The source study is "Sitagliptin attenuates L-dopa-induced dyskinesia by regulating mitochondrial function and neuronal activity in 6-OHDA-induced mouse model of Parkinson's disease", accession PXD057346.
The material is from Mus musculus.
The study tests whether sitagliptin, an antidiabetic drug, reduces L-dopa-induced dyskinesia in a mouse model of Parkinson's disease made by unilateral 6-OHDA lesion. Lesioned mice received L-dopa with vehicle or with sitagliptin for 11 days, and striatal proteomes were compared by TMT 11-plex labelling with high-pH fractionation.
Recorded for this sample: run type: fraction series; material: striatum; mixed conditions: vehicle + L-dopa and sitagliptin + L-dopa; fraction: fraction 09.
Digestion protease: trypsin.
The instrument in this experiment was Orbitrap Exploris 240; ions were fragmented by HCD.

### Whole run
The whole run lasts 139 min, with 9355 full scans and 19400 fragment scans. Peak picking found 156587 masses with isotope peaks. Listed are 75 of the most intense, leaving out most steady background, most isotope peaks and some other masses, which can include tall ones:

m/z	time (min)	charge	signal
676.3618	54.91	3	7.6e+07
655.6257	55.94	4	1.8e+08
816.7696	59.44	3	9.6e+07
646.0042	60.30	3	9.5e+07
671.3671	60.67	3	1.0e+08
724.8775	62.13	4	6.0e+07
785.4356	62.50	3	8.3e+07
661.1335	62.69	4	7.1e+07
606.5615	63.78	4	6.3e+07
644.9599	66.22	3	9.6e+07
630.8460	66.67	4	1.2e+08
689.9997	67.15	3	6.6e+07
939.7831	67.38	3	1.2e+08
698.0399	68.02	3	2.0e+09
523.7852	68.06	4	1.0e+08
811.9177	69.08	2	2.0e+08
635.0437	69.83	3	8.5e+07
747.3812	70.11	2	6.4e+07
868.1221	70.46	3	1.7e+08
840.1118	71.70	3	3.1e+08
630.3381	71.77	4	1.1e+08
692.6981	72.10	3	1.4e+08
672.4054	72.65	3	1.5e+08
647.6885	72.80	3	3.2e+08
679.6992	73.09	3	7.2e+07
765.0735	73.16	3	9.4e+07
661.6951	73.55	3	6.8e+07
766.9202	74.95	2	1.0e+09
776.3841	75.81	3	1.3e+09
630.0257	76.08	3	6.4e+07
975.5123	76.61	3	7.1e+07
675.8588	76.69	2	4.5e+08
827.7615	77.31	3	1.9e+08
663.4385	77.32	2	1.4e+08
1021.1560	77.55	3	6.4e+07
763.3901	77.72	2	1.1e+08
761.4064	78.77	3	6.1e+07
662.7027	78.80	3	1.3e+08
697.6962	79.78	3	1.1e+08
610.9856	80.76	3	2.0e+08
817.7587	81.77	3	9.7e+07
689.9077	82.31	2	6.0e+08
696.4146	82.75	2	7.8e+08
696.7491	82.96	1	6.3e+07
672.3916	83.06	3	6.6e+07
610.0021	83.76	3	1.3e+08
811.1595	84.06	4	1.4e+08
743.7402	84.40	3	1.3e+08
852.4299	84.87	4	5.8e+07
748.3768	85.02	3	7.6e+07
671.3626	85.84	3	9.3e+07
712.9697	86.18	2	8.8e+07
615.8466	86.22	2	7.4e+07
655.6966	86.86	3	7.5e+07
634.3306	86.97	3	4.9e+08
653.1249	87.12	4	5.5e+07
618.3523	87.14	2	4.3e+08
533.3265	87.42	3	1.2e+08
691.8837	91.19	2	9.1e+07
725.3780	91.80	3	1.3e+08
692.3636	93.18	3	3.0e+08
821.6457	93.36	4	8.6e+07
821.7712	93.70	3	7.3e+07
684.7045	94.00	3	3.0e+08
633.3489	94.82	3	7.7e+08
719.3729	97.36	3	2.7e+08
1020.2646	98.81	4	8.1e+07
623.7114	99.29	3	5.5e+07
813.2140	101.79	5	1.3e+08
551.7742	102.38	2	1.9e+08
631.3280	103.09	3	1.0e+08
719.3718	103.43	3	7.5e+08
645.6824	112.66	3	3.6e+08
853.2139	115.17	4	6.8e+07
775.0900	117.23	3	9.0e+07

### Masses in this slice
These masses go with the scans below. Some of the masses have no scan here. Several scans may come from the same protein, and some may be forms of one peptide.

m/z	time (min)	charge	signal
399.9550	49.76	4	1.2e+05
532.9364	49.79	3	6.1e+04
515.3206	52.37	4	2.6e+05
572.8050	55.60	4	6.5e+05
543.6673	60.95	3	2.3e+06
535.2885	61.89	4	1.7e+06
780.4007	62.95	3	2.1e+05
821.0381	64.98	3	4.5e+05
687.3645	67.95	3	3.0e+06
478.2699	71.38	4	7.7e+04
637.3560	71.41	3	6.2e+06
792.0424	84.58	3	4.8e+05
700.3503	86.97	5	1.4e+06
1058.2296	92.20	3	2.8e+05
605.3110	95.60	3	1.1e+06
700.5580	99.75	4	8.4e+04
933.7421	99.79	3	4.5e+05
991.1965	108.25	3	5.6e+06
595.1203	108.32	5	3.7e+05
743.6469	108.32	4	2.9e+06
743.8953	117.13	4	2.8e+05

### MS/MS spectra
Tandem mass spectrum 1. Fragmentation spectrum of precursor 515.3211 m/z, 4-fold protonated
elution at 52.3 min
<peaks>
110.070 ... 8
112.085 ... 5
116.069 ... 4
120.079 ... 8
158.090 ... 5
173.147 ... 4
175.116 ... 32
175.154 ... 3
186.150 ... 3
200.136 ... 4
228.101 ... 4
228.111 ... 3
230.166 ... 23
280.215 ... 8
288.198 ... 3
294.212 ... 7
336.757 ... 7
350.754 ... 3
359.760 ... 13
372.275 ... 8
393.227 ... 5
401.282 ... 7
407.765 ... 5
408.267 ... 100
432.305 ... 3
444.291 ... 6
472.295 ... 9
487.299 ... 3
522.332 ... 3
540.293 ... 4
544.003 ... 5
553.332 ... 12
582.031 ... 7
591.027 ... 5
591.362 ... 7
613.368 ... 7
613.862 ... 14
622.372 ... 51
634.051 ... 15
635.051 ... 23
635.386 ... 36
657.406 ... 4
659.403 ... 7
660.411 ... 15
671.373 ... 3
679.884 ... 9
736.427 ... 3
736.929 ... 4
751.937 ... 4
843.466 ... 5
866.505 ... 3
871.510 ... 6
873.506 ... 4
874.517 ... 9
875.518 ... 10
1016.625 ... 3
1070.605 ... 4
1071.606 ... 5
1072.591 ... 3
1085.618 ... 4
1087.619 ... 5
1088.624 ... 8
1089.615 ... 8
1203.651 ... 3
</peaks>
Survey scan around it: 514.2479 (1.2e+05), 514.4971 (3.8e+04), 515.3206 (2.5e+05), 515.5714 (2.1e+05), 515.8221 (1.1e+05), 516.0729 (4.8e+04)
Sequences that fit:
#1 (tmt)-K(tmt)LDQVEK(tmt)ELLR | firm, 99%
Fragment assignments: R-NH3 immonium 112.085, y1-NH3 158.090, y1 175.116, whole tag 230.166, y2 288.198, b1++ 294.212, b2++ 350.754, y3 401.282, b3++ 408.267, y5++ 444.291, b4++ 472.295, int(EK(tmt)) 487.299, b8+++ 553.332, b9+++ 591.027, b9+++ isotope 591.362, y8-H2O++ 613.368, y8-NH3++ 613.862, y8++ 622.372, y9-NH3++ 671.373, y9++ 679.884, y10++ 736.427, y10++ isotope 736.929

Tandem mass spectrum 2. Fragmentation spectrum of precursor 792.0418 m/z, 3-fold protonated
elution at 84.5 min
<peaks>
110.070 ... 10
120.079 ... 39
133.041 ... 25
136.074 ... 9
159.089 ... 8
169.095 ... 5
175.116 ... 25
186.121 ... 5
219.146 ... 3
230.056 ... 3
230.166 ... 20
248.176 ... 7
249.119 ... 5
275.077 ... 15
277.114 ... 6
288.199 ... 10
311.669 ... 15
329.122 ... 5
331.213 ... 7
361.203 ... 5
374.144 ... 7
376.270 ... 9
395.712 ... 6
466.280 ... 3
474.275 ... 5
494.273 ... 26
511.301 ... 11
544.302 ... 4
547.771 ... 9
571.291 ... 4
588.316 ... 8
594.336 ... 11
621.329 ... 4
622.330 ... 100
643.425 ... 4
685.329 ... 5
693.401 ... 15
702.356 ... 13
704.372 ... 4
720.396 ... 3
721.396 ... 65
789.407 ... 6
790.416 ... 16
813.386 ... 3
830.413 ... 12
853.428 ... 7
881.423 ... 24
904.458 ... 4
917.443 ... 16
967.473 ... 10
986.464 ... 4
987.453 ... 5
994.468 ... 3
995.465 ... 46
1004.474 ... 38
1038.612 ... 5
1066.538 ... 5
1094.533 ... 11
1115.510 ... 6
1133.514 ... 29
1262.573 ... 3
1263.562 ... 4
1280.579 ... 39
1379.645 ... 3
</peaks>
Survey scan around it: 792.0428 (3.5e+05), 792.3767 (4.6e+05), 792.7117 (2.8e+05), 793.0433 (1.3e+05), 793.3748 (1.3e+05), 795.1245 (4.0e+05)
Sequences that fit:
#1 (tmt)-TYQVC(cam)NVFESSQNNWLR | firm, 99%
Fragment assignments: F immonium 120.079, C(cam) immonium 133.041, Y immonium 136.074, W immonium 159.089, y1 175.116, whole tag 230.166, int(FE-CO) 249.119, int(C(cam)N) 275.077, int(FE) 277.114, y2 288.199, b1 331.213, int(VC(cam)N) 374.144, a2 466.280, y3 474.275, b2 494.273, y4-NH3 571.291, y4 588.316, a3 594.336, b3 622.330, y5-NH3 685.329, a4 693.401, y5 702.356, b4-NH3 704.372, b4 721.396, y6-NH3 813.386, y6 830.413, a5 853.428, b5 881.423, y7 917.443, a6 967.473, y8-H2O 986.464, y8-NH3 987.453, b6 995.465, y8 1004.474, a7 1066.538, b7 1094.533, y9-H2O 1115.510, y9 1133.514, y10-H2O 1262.573, y10-NH3 1263.562, y10 1280.579, y11 1379.645

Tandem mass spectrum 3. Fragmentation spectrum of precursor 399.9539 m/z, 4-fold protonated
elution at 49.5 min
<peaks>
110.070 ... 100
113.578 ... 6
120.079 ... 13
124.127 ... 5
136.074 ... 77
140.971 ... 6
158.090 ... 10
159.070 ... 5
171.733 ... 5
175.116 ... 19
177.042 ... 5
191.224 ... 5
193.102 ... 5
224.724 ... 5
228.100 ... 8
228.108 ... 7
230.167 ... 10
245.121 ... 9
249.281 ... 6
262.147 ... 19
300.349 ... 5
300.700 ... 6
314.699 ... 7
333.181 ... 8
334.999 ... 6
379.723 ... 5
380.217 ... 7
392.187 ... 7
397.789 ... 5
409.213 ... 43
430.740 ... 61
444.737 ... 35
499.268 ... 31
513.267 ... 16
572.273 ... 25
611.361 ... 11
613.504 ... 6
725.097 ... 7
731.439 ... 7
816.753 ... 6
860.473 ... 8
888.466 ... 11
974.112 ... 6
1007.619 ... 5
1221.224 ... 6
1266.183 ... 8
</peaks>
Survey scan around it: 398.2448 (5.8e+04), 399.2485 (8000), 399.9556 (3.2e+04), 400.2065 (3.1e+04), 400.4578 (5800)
Sequences that fit:
#1 (tmt)-LREMEHYFSR | firm, 99%
Fragment assignments: H immonium 110.070, F immonium 120.079, Y immonium 136.074, y1-NH3 158.090, y1 175.116, whole tag 230.167, y2-NH3 245.121, y2 262.147, b3++ 314.699, b4++ 380.217, y3-NH3 392.187, y3 409.213, b5++ 444.737, b6++ 513.267, y4 572.273, b3-NH3 611.361, a5 860.473, b5 888.466

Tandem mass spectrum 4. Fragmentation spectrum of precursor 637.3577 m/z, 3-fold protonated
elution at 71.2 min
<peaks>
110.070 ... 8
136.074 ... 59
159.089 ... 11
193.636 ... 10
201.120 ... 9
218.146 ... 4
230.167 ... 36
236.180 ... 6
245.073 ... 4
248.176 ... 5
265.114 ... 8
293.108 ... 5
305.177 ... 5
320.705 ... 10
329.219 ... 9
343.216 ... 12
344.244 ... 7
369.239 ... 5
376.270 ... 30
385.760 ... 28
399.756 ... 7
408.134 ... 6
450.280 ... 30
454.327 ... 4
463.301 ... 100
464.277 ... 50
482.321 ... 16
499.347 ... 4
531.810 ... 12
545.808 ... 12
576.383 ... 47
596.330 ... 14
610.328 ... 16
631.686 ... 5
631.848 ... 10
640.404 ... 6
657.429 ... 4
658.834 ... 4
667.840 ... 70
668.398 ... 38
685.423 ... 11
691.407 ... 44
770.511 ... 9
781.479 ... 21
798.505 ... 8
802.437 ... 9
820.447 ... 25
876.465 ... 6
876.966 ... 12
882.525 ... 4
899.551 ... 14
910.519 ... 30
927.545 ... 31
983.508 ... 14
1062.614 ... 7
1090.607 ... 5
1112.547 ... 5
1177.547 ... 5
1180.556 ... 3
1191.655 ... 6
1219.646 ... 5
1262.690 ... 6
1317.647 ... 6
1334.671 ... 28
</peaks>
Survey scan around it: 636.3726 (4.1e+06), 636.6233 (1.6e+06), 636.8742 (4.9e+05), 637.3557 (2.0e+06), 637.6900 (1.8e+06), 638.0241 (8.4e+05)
Sequences that fit:
#1 (tmt)-RLWLEYEDISK(tmt) | firm, 99%
Fragment assignments: Y immonium 136.074, W immonium 159.089, b1++ 193.636, int(IS) 201.120, whole tag 230.167, int(ED) 245.073, int(EY-CO) 265.114, int(EY) 293.108, b3++ 343.216, y1 376.270, b4++ 399.756, int(YED) 408.134, y2 463.301, b5++ 464.277, b2-NH3 482.321, b2 499.347, b6++ 545.808, y3 576.383, b7++ 610.328, a3 657.429, b8-H2O++ 658.834, b8++ 667.840, b3-NH3 668.398, b3 685.423, y4 691.407, a4 770.511, b4-NH3 781.479, b4 798.505, y5-H2O 802.437, y5 820.447, a5 899.551, b5-NH3 910.519, b5 927.545, y6 983.508, a6 1062.614, b6 1090.607, y7 1112.547, a7 1191.655, b7 1219.646, b8-NH3 1317.647, b8 1334.671

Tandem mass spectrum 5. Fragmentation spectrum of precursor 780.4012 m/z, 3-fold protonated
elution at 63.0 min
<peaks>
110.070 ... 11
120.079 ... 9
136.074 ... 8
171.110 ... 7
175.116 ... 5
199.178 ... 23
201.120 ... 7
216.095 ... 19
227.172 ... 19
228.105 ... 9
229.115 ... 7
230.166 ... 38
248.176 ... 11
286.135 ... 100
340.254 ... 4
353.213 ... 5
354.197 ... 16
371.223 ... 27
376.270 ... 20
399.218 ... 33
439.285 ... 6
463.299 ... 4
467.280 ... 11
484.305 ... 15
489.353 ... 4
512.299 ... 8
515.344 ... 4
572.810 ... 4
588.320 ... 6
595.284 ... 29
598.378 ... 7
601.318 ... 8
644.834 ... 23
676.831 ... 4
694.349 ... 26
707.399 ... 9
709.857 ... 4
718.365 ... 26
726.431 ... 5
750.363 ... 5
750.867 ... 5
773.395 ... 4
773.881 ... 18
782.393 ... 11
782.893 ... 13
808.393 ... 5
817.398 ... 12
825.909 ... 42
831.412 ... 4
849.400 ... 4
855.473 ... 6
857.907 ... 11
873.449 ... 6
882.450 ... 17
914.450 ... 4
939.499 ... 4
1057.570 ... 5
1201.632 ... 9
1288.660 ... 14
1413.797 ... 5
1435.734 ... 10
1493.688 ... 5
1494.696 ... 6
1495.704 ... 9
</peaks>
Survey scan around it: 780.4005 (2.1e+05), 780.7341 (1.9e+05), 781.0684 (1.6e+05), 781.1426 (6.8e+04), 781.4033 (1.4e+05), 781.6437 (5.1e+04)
Sequences that fit:
#1 LGDLLISQFSGSNAEQM(ox)RK(tmt) | good, 90%
Fragment assignments: F immonium 120.079, b2 171.110, whole tag 230.166, b3 286.135, int(LLI) 340.254, a4 371.223, y1 376.270, b4 399.218, a5 484.305, b5 512.299, y2-NH3 515.344, y10-CH4SO++ 644.834, y10++ 676.831, y11-CH4SO++ 718.365, y11++ 750.363, y11++ isotope 750.867, y13-CH4SO++ 825.909, y13-NH3++ 849.400, y13++ 857.907, y14-CH4SO++ 882.450, y14++ 914.450, y9-CH4SO 1201.632, y10-CH4SO 1288.660, y11-CH4SO 1435.734

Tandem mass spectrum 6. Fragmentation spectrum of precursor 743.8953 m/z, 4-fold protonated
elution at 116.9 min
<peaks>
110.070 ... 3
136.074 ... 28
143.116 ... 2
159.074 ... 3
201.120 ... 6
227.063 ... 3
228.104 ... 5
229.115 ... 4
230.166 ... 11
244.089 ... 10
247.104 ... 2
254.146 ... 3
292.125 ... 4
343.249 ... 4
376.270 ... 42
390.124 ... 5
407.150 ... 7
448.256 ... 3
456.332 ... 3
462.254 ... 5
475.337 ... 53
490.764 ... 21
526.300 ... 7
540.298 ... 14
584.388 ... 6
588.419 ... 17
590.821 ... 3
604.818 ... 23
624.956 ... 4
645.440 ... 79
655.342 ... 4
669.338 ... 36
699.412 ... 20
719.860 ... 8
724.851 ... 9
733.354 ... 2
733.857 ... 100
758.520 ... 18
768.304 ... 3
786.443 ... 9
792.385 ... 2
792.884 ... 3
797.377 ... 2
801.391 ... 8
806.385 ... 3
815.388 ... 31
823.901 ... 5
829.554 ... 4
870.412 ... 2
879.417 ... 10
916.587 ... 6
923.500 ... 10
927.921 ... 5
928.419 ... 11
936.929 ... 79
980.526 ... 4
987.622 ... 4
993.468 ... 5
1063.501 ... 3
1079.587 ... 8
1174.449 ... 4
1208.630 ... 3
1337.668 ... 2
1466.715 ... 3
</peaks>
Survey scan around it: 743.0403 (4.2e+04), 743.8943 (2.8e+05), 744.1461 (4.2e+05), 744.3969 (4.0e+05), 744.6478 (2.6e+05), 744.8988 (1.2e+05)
Sequences that fit:
#1 (tmt)-ILQN(deam)SHGVEEEYQDLASALGLVK(tmt) | firm, 99%
Fragment assignments: H immonium 110.070, Y immonium 136.074, int(AS) 159.074, int(VE-CO) 201.120, int(VE) 229.115, whole tag 230.166, int(QN(deam)) 244.089, int(YQ) 292.125, b1 343.249, y1 376.270, int(YQD) 407.150, b2 456.332, b6++ 462.254, y2 475.337, b7++ 490.764, b8++ 540.298, b3 584.388, y3 588.419, b9++ 604.818, y4 645.440, b10++ 669.338, b4 699.412, b11-H2O++ 724.851, b11++ 733.857, y5 758.520, b5 786.443, b12-H2O++ 806.385, b12++ 815.388, y6 829.554, b13-H2O++ 870.412, b13++ 879.417, y7 916.587, b6 923.500, b14-H2O++ 927.921, b14-NH3++ 928.419, b14++ 936.929, b7 980.526, y8 987.622, b15++ 993.468, b17-H2O++ 1063.501, b8 1079.587, b9 1208.630, b10 1337.668, b11 1466.715

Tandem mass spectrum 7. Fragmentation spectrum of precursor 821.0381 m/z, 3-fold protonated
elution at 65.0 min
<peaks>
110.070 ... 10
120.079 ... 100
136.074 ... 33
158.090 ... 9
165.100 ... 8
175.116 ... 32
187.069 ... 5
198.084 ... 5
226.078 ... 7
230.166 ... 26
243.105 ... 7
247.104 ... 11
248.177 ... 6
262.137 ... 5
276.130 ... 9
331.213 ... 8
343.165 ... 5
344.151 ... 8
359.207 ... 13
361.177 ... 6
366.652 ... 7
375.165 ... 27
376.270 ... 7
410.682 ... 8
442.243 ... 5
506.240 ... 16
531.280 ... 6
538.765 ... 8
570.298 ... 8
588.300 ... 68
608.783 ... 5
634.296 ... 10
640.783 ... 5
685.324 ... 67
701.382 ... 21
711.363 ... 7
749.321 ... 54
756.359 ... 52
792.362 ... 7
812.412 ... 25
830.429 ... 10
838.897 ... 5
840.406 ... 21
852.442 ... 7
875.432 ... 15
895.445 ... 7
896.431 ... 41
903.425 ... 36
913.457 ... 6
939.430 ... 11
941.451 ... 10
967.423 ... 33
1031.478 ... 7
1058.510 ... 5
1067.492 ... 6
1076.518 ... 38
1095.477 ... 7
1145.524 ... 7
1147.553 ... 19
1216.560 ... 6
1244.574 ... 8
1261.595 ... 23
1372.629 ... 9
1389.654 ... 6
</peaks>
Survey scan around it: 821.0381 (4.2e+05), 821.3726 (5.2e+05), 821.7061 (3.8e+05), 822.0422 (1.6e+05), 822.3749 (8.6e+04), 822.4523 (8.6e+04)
Sequences that fit: unidentified

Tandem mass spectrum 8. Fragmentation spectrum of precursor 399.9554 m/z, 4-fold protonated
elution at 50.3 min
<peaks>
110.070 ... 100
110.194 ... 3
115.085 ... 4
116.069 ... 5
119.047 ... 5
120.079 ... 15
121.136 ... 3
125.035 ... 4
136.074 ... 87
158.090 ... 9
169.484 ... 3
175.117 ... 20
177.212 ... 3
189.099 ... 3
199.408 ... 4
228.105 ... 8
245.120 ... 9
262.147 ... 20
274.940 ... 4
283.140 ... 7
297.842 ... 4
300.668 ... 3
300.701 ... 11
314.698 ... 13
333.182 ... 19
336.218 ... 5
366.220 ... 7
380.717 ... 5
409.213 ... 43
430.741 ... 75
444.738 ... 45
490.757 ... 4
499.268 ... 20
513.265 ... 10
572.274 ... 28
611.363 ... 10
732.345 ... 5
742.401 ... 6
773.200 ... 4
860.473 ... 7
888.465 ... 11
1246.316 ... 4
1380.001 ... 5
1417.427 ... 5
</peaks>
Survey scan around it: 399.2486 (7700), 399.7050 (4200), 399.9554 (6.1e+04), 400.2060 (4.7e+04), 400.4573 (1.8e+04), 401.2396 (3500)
The same precursor as scan 3. Recurring here: that scan's b3++, b5, b5++, b6++, y1, y2, y3 and y4.
Sequences that fit:
#1 (tmt)-LREMEHYFSR | firm, 99%
Fragment assignments: H immonium 110.070, F immonium 120.079, Y immonium 136.074, y1-NH3 158.090, y1 175.117, y2-NH3 245.120, y2 262.147, b3++ 314.698, y3 409.213, b5++ 444.738, b6++ 513.265, y4 572.274, b3-NH3 611.363, b4-NH3 742.401, a5 860.473, b5 888.465

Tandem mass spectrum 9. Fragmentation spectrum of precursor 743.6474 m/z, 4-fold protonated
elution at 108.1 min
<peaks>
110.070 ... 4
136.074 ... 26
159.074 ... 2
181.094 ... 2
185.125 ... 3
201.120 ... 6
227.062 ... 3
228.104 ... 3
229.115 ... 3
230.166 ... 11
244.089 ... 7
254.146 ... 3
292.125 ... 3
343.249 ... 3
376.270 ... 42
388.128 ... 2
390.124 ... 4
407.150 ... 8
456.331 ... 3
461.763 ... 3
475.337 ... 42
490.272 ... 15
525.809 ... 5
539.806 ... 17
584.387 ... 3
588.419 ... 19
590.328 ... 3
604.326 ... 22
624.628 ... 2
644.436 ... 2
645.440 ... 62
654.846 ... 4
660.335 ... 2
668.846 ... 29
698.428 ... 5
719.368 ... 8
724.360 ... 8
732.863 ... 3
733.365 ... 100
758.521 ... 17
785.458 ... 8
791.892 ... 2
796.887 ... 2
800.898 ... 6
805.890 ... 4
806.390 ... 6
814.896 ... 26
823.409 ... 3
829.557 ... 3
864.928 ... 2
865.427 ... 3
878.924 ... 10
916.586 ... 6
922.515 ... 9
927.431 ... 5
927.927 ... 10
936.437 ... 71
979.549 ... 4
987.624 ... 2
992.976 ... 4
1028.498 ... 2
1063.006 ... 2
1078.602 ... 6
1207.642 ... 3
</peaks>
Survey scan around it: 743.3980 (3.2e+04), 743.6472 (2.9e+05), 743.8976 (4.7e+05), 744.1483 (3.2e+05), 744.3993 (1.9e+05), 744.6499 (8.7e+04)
Against scan 6, the neutral mass is about 0.99 Da lighter. Recurring here: that scan's y1, y2, y3, y4, y5, y6, y7 and y8. Moved by the same mass, divided by the ion's charge: that scan's b4 to 698.428, b5 to 785.458, b6 to 922.515, b6++ to 461.763, b7++ to 490.272.
Sequences that fit:
#1 (tmt)-ILQNSHGVEEEYQDLASALGLVK(tmt) | firm, 99%
Fragment assignments: H immonium 110.070, Y immonium 136.074, int(AS) 159.074, int(LA) 185.125, int(VE-CO) 201.120, int(VE) 229.115, whole tag 230.166, int(QD) 244.089, int(YQ) 292.125, b1 343.249, y1 376.270, int(EEE) 388.128, int(YQD) 407.150, b2 456.331, b6++ 461.763, y2 475.337, b7++ 490.272, b8++ 539.806, b3 584.387, y3 588.419, b9++ 604.326, y4 645.440, b10-NH3++ 660.335, b10++ 668.846, b4 698.428, b11-H2O++ 724.360, b11++ 733.365, y5 758.521, b5 785.458, b12-H2O++ 805.890, b12-NH3++ 806.390, b12++ 814.896, y6 829.557, b13++ 878.924, y7 916.586, b6 922.515, b14-H2O++ 927.431, b14-NH3++ 927.927, b14++ 936.437, y8 987.624, b15++ 992.976, b16++ 1028.498, b17-H2O++ 1063.006, b8 1078.602, b9 1207.642

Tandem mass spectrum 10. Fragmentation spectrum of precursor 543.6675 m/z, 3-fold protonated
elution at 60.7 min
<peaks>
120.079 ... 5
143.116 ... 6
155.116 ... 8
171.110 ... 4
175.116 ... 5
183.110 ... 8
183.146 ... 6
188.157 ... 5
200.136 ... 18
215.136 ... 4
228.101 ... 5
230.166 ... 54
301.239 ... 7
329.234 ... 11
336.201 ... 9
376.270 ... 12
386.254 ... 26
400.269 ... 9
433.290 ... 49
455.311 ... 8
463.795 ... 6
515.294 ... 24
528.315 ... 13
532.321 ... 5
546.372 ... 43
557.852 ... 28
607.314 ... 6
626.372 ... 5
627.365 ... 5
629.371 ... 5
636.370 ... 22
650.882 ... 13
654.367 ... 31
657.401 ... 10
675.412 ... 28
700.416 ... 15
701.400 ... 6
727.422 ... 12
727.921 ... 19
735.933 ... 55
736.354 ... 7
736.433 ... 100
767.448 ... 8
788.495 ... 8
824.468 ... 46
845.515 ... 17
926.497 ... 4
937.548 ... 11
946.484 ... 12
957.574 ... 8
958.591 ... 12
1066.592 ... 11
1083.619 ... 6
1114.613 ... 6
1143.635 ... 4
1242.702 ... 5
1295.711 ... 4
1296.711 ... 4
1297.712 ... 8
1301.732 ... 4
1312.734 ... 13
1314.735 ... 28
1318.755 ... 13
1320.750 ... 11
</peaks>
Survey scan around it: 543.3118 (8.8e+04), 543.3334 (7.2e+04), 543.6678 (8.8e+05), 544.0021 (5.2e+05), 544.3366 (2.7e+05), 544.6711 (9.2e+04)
Sequences that fit:
#1 (tmt)-VADRLGLELGK(tmt) | firm, 99%
Fragment assignments: int(LG-CO) 143.116, int(LG) 171.110, whole tag 230.166, a1 301.239, b1 329.234, b4++ 336.201, y1 376.270, b2 400.269, y2 433.290, b3 515.294, y3 546.372, y8++ 557.852, b10++ 627.365, y10++ 650.882, b4-NH3 654.367, y4-H2O 657.401, y4 675.412, b5-NH3 767.448, y5 788.495, b6-NH3 824.468, y6 845.515, b7-NH3 937.548, y7 958.591, b8-NH3 1066.592, b8 1083.619

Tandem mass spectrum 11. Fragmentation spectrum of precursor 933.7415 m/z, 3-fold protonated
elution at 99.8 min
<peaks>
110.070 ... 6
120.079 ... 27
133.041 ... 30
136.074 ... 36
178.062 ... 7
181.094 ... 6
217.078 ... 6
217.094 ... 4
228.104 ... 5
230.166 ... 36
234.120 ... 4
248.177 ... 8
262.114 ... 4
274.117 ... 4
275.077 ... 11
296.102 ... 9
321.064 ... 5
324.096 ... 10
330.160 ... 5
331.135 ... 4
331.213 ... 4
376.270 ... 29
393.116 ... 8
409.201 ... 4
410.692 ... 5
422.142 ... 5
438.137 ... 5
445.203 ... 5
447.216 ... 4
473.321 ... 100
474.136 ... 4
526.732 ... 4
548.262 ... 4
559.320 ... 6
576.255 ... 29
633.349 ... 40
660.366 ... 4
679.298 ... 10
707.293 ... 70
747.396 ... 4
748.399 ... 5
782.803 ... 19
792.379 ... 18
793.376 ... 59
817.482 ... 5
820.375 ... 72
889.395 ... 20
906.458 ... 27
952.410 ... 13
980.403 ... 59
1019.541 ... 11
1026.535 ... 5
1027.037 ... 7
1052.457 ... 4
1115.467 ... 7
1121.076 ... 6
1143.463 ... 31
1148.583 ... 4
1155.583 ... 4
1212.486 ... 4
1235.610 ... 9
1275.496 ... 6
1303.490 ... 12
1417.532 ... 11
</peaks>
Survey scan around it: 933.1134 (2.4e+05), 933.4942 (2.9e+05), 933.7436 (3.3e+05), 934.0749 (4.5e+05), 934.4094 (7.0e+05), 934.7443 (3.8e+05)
Sequences that fit:
#1 (tmt)-GC(cam)EMIC(cam)YC(cam)NFSELLC(cam)C(cam)PK(tmt) | firm, 99%
Fragment assignments: F immonium 120.079, C(cam) immonium 133.041, Y immonium 136.074, int(SE) 217.078, whole tag 230.166, int(NF-CO) 234.120, int(NF) 262.114, int(IC(cam)) 274.117, int(C(cam)N) 275.077, int(C(cam)Y-CO) 296.102, int(C(cam)C(cam)) 321.064, int(C(cam)Y) 324.096, int(SEL) 330.160, y1 376.270, int(C(cam)NF) 422.142, int(YC(cam)N) 438.137, b2 447.216, y2 473.321, a3 548.262, b3 576.255, y3 633.349, a4 679.298, b4 707.293, a5 792.379, y4 793.376, b5 820.375, y5 906.458, a6 952.410, b6 980.403, y6 1019.541, a7 1115.467, b7 1143.463, y7 1148.583, y8 1235.610, a8 1275.496, b8 1303.490, b9 1417.532

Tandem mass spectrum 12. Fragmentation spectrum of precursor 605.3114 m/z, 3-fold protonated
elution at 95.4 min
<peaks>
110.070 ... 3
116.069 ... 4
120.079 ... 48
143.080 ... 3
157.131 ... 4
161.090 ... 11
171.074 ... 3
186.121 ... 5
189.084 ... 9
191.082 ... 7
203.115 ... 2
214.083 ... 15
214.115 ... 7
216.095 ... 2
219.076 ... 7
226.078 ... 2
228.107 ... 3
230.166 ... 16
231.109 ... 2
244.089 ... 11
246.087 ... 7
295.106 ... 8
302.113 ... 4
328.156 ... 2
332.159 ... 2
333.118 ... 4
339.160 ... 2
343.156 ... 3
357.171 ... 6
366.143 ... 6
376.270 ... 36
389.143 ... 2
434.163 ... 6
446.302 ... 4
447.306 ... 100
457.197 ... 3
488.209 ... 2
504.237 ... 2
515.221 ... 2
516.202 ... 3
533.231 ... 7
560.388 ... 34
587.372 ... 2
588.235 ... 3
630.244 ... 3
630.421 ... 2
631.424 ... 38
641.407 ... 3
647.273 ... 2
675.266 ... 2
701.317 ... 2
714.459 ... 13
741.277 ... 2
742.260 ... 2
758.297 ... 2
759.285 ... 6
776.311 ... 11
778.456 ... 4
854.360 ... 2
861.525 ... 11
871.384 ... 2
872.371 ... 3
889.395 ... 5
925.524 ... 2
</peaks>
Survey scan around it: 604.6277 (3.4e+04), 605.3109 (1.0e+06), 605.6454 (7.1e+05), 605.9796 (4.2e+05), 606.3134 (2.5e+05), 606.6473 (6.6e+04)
Sequences that fit:
#1 TSMNVNEIFM(ox)AIAK(tmt) | firm, 99%
Fragment assignments: F immonium 120.079, a2 161.090, b2-H2O 171.074, int(NV-CO) 186.121, b2 189.084, int(SM-CO) 191.082, int(NV) 214.115, int(NE-CO) 216.095, int(SM) 219.076, int(NE-H2O) 226.078, whole tag 230.166, int(NE) 244.089, int(MN) 246.087, int(FM(ox)) 295.106, b3-H2O 302.113, int(NVN) 328.156, int(M(ox)AI) 332.159, int(SMN) 333.118, int(NEI-H2O) 339.160, int(VNE) 343.156, int(NEI) 357.171, int(FM(ox)A) 366.143, y1 376.270, b4 434.163, y2 447.306, int(NVNE) 457.197, int(NEIF) 504.237, b5-H2O 515.221, b5-NH3 516.202, b5 533.231, y3 560.388, b6-NH3 630.244, y4 631.424, b6 647.273, y5-CH4SO 714.459, b7-H2O 758.297, b7-NH3 759.285, b7 776.311, y5 778.456, y6-CH4SO 861.525, b8-H2O 871.384, b8-NH3 872.371, b8 889.395, y6 925.524

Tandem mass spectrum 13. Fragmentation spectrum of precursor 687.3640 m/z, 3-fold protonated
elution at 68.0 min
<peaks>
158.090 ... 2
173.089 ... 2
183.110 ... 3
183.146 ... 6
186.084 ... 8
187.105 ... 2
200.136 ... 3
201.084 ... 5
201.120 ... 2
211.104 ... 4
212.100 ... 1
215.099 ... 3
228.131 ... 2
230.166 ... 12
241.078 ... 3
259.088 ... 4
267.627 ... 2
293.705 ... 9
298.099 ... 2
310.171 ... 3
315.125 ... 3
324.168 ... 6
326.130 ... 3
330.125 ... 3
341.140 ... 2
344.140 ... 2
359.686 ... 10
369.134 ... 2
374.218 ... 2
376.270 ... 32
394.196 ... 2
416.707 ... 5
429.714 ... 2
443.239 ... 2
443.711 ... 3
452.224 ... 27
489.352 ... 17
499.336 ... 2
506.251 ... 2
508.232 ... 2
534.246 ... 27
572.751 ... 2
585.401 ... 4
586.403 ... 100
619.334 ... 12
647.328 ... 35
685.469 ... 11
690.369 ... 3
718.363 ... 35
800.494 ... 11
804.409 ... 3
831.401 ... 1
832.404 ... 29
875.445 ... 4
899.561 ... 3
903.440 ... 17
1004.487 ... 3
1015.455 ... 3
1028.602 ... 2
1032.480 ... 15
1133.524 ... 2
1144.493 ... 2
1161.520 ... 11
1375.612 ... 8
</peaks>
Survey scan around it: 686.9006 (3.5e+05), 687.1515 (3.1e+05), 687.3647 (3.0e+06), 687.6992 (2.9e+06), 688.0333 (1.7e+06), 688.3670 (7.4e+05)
Sequences that fit:
#1 (tmt)-GSC(cam)IANAEEVDVPIK(tmt) | firm, 99%
Fragment assignments: int(AN-CO) 158.090, int(AE-CO) 173.089, int(AN) 186.084, int(VD-CO) 187.105, int(AE) 201.084, int(VD) 215.099, whole tag 230.166, int(EE-H2O) 241.078, int(EE) 259.088, y3++ 293.705, int(NAE) 315.125, int(EVD-H2O) 326.130, int(AEE) 330.125, int(EVD) 344.140, b2 374.218, y1 376.270, y2 489.352, a3 506.251, b3 534.246, y3 586.403, a4 619.334, b4 647.328, y4 685.469, a5 690.369, b5 718.363, y5 800.494, a6 804.409, b6 832.404, a7 875.445, y6 899.561, b7 903.440, a8 1004.487, b8-NH3 1015.455, y7 1028.602, b8 1032.480, a9 1133.524, b9-NH3 1144.493, b9 1161.520, b11 1375.612

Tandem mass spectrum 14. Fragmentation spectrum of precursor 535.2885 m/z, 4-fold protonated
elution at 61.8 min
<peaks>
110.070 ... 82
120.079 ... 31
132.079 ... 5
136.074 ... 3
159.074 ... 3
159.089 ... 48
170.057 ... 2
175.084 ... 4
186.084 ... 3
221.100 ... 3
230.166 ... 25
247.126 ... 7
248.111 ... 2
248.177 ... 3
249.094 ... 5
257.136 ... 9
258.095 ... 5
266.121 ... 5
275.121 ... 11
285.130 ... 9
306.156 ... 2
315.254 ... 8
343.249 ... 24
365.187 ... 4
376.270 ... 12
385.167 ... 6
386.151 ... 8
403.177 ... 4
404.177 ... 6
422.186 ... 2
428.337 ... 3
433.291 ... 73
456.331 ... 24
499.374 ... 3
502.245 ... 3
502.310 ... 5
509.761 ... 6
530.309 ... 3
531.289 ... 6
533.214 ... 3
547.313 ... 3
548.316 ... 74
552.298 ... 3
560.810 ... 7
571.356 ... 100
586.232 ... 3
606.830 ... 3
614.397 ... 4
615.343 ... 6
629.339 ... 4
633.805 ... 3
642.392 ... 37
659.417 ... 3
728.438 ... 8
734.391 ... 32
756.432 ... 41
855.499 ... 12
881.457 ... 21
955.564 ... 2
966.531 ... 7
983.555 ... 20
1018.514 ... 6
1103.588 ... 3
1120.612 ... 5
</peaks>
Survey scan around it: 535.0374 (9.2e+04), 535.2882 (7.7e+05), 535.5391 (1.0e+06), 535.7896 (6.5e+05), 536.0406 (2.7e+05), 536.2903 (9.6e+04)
Sequences that fit:
#1 (tmt)-LIDANVQHHFWDGK(tmt) | firm, 99%
Fragment assignments: H immonium 110.070, F immonium 120.079, W immonium 159.089, int(AN) 186.084, whole tag 230.166, int(HH-CO) 247.126, int(HF-CO) 257.136, int(QH) 266.121, int(HH) 275.121, int(HF) 285.130, a1 315.254, b1 343.249, int(VQH) 365.187, y1 376.270, int(QHH) 403.177, int(HHF) 422.186, a2 428.337, y2 433.291, b2 456.331, int(VQHH) 502.245, y6++ 509.761, y3-H2O 530.309, y3-NH3 531.289, y3 548.316, b8-NH3++ 552.298, b8++ 560.810, b3 571.356, int(HFWD) 586.232, a4 614.397, b9++ 629.339, y8-NH3++ 633.805, b4 642.392, a5 728.438, y4 734.391, b5 756.432, b6 855.499, y5 881.457, a7 955.564, b7-NH3 966.531, b7 983.555, y6 1018.514, b8-NH3 1103.588, b8 1120.612

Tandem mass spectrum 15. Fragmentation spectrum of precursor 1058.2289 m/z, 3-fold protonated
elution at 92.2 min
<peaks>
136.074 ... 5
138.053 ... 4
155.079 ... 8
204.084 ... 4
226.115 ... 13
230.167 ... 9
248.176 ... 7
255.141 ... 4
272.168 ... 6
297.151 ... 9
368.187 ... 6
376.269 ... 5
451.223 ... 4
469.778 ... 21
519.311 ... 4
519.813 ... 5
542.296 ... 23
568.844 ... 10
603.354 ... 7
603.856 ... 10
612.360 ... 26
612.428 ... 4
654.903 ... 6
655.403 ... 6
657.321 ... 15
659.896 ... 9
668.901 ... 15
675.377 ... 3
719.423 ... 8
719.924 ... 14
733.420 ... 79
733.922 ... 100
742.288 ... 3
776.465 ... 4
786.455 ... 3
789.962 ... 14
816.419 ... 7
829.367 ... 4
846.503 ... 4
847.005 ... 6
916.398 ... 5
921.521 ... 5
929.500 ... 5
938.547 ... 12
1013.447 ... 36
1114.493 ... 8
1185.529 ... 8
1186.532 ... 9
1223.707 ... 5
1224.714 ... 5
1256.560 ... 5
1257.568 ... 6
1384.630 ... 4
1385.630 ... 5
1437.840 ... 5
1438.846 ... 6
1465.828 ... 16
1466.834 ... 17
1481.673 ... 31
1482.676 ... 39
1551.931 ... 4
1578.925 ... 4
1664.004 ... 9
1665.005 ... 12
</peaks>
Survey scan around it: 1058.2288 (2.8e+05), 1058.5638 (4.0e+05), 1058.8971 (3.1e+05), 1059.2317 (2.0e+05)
Sequences that fit:
#1 (tmt)-ILRGPGDVVSIEILPGAAATPSGDDAQAPR | firm, 99%
Fragment assignments: int(GP) 155.079, int(PGA) 226.115, whole tag 230.167, y2-NH3 255.141, y2 272.168, int(QAP) 297.151, int(AQAP) 368.187, b7++ 469.778, b8++ 519.311, b8++ isotope 519.813, y5 542.296, b9++ 568.844, b10-H2O++ 603.354, b10-H2O++ isotope 603.856, b10++ 612.360, b3 612.428, y6 657.321, b11-H2O++ 659.896, b11++ 668.901, b12++ 733.420, b12++ isotope 733.922, b13++ 789.962, y8 829.367, b14++ 846.503, b14++ isotope 847.005, y9 916.398, b7-NH3 921.521, b7 938.547, y10 1013.447, y11 1114.493, y12 1185.529, y12 isotope 1186.532, b10 1223.707, b10 isotope 1224.714, y13 1256.560, y13 isotope 1257.568, y15 1384.630, y15 isotope 1385.630, a12 1437.840, a12 isotope 1438.846, b12 1465.828, b12 isotope 1466.834, y16 1481.673, y16 isotope 1482.676, b13 1578.925

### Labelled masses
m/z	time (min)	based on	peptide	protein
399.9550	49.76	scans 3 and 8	(tmt)-LREMEHYFSR	Pgm3
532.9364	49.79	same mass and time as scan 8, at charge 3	(tmt)-LREMEHYFSR	Pgm3
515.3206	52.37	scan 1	(tmt)-K(tmt)LDQVEK(tmt)ELLR	Atp5po
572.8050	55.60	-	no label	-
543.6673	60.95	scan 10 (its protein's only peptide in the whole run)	(tmt)-VADRLGLELGK(tmt)	Prps2 (rests on one peptide)
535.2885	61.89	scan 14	(tmt)-LIDANVQHHFWDGK(tmt)	Scrg1
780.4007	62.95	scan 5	LGDLLISQFSGSNAEQM(ox)RK(tmt)	Arhgef2
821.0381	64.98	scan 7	no label	-
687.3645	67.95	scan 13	(tmt)-GSC(cam)IANAEEVDVPIK(tmt)	Ephb2
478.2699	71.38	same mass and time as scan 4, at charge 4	(tmt)-RLWLEYEDISK(tmt)	Astn1
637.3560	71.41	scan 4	(tmt)-RLWLEYEDISK(tmt)	Astn1
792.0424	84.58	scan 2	(tmt)-TYQVC(cam)NVFESSQNNWLR	Ephb2
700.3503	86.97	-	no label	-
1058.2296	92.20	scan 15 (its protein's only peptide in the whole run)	(tmt)-ILRGPGDVVSIEILPGAAATPSGDDAQAPR	Fmnl1 (rests on one peptide)
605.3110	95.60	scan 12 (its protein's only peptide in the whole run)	TSMNVNEIFM(ox)AIAK(tmt)	Rab5a (rests on one peptide)
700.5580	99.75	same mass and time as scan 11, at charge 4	(tmt)-GC(cam)EMIC(cam)YC(cam)NFSELLC(cam)C(cam)PK(tmt)	Scrg1
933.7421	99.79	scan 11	(tmt)-GC(cam)EMIC(cam)YC(cam)NFSELLC(cam)C(cam)PK(tmt)	Scrg1
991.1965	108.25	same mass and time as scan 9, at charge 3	(tmt)-ILQNSHGVEEEYQDLASALGLVK(tmt)	Arhgef2
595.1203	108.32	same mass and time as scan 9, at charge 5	(tmt)-ILQNSHGVEEEYQDLASALGLVK(tmt)	Arhgef2
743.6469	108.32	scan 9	(tmt)-ILQNSHGVEEEYQDLASALGLVK(tmt)	Arhgef2
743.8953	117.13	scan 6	(tmt)-ILQN(deam)SHGVEEEYQDLASALGLVK(tmt)	Arhgef2

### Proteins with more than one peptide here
- Scans 2 and 13: 2 peptides of Ephrin type-B receptor 2 (Ephb2, P54763). These scans cover residues 58-74 and 224-238 of its 986 residues.
- Scans 5, 6 and 9: 2 peptides of Rho guanine nucleotide exchange factor 2 (Arhgef2, Q60875). These scans cover residues 319-337 and 402-424 of its 985 residues.
- Scans 11 and 14: 2 peptides of Scrapie-responsive protein 1 (Scrg1, O88745). These scans cover residues 50-81 of its 98 residues.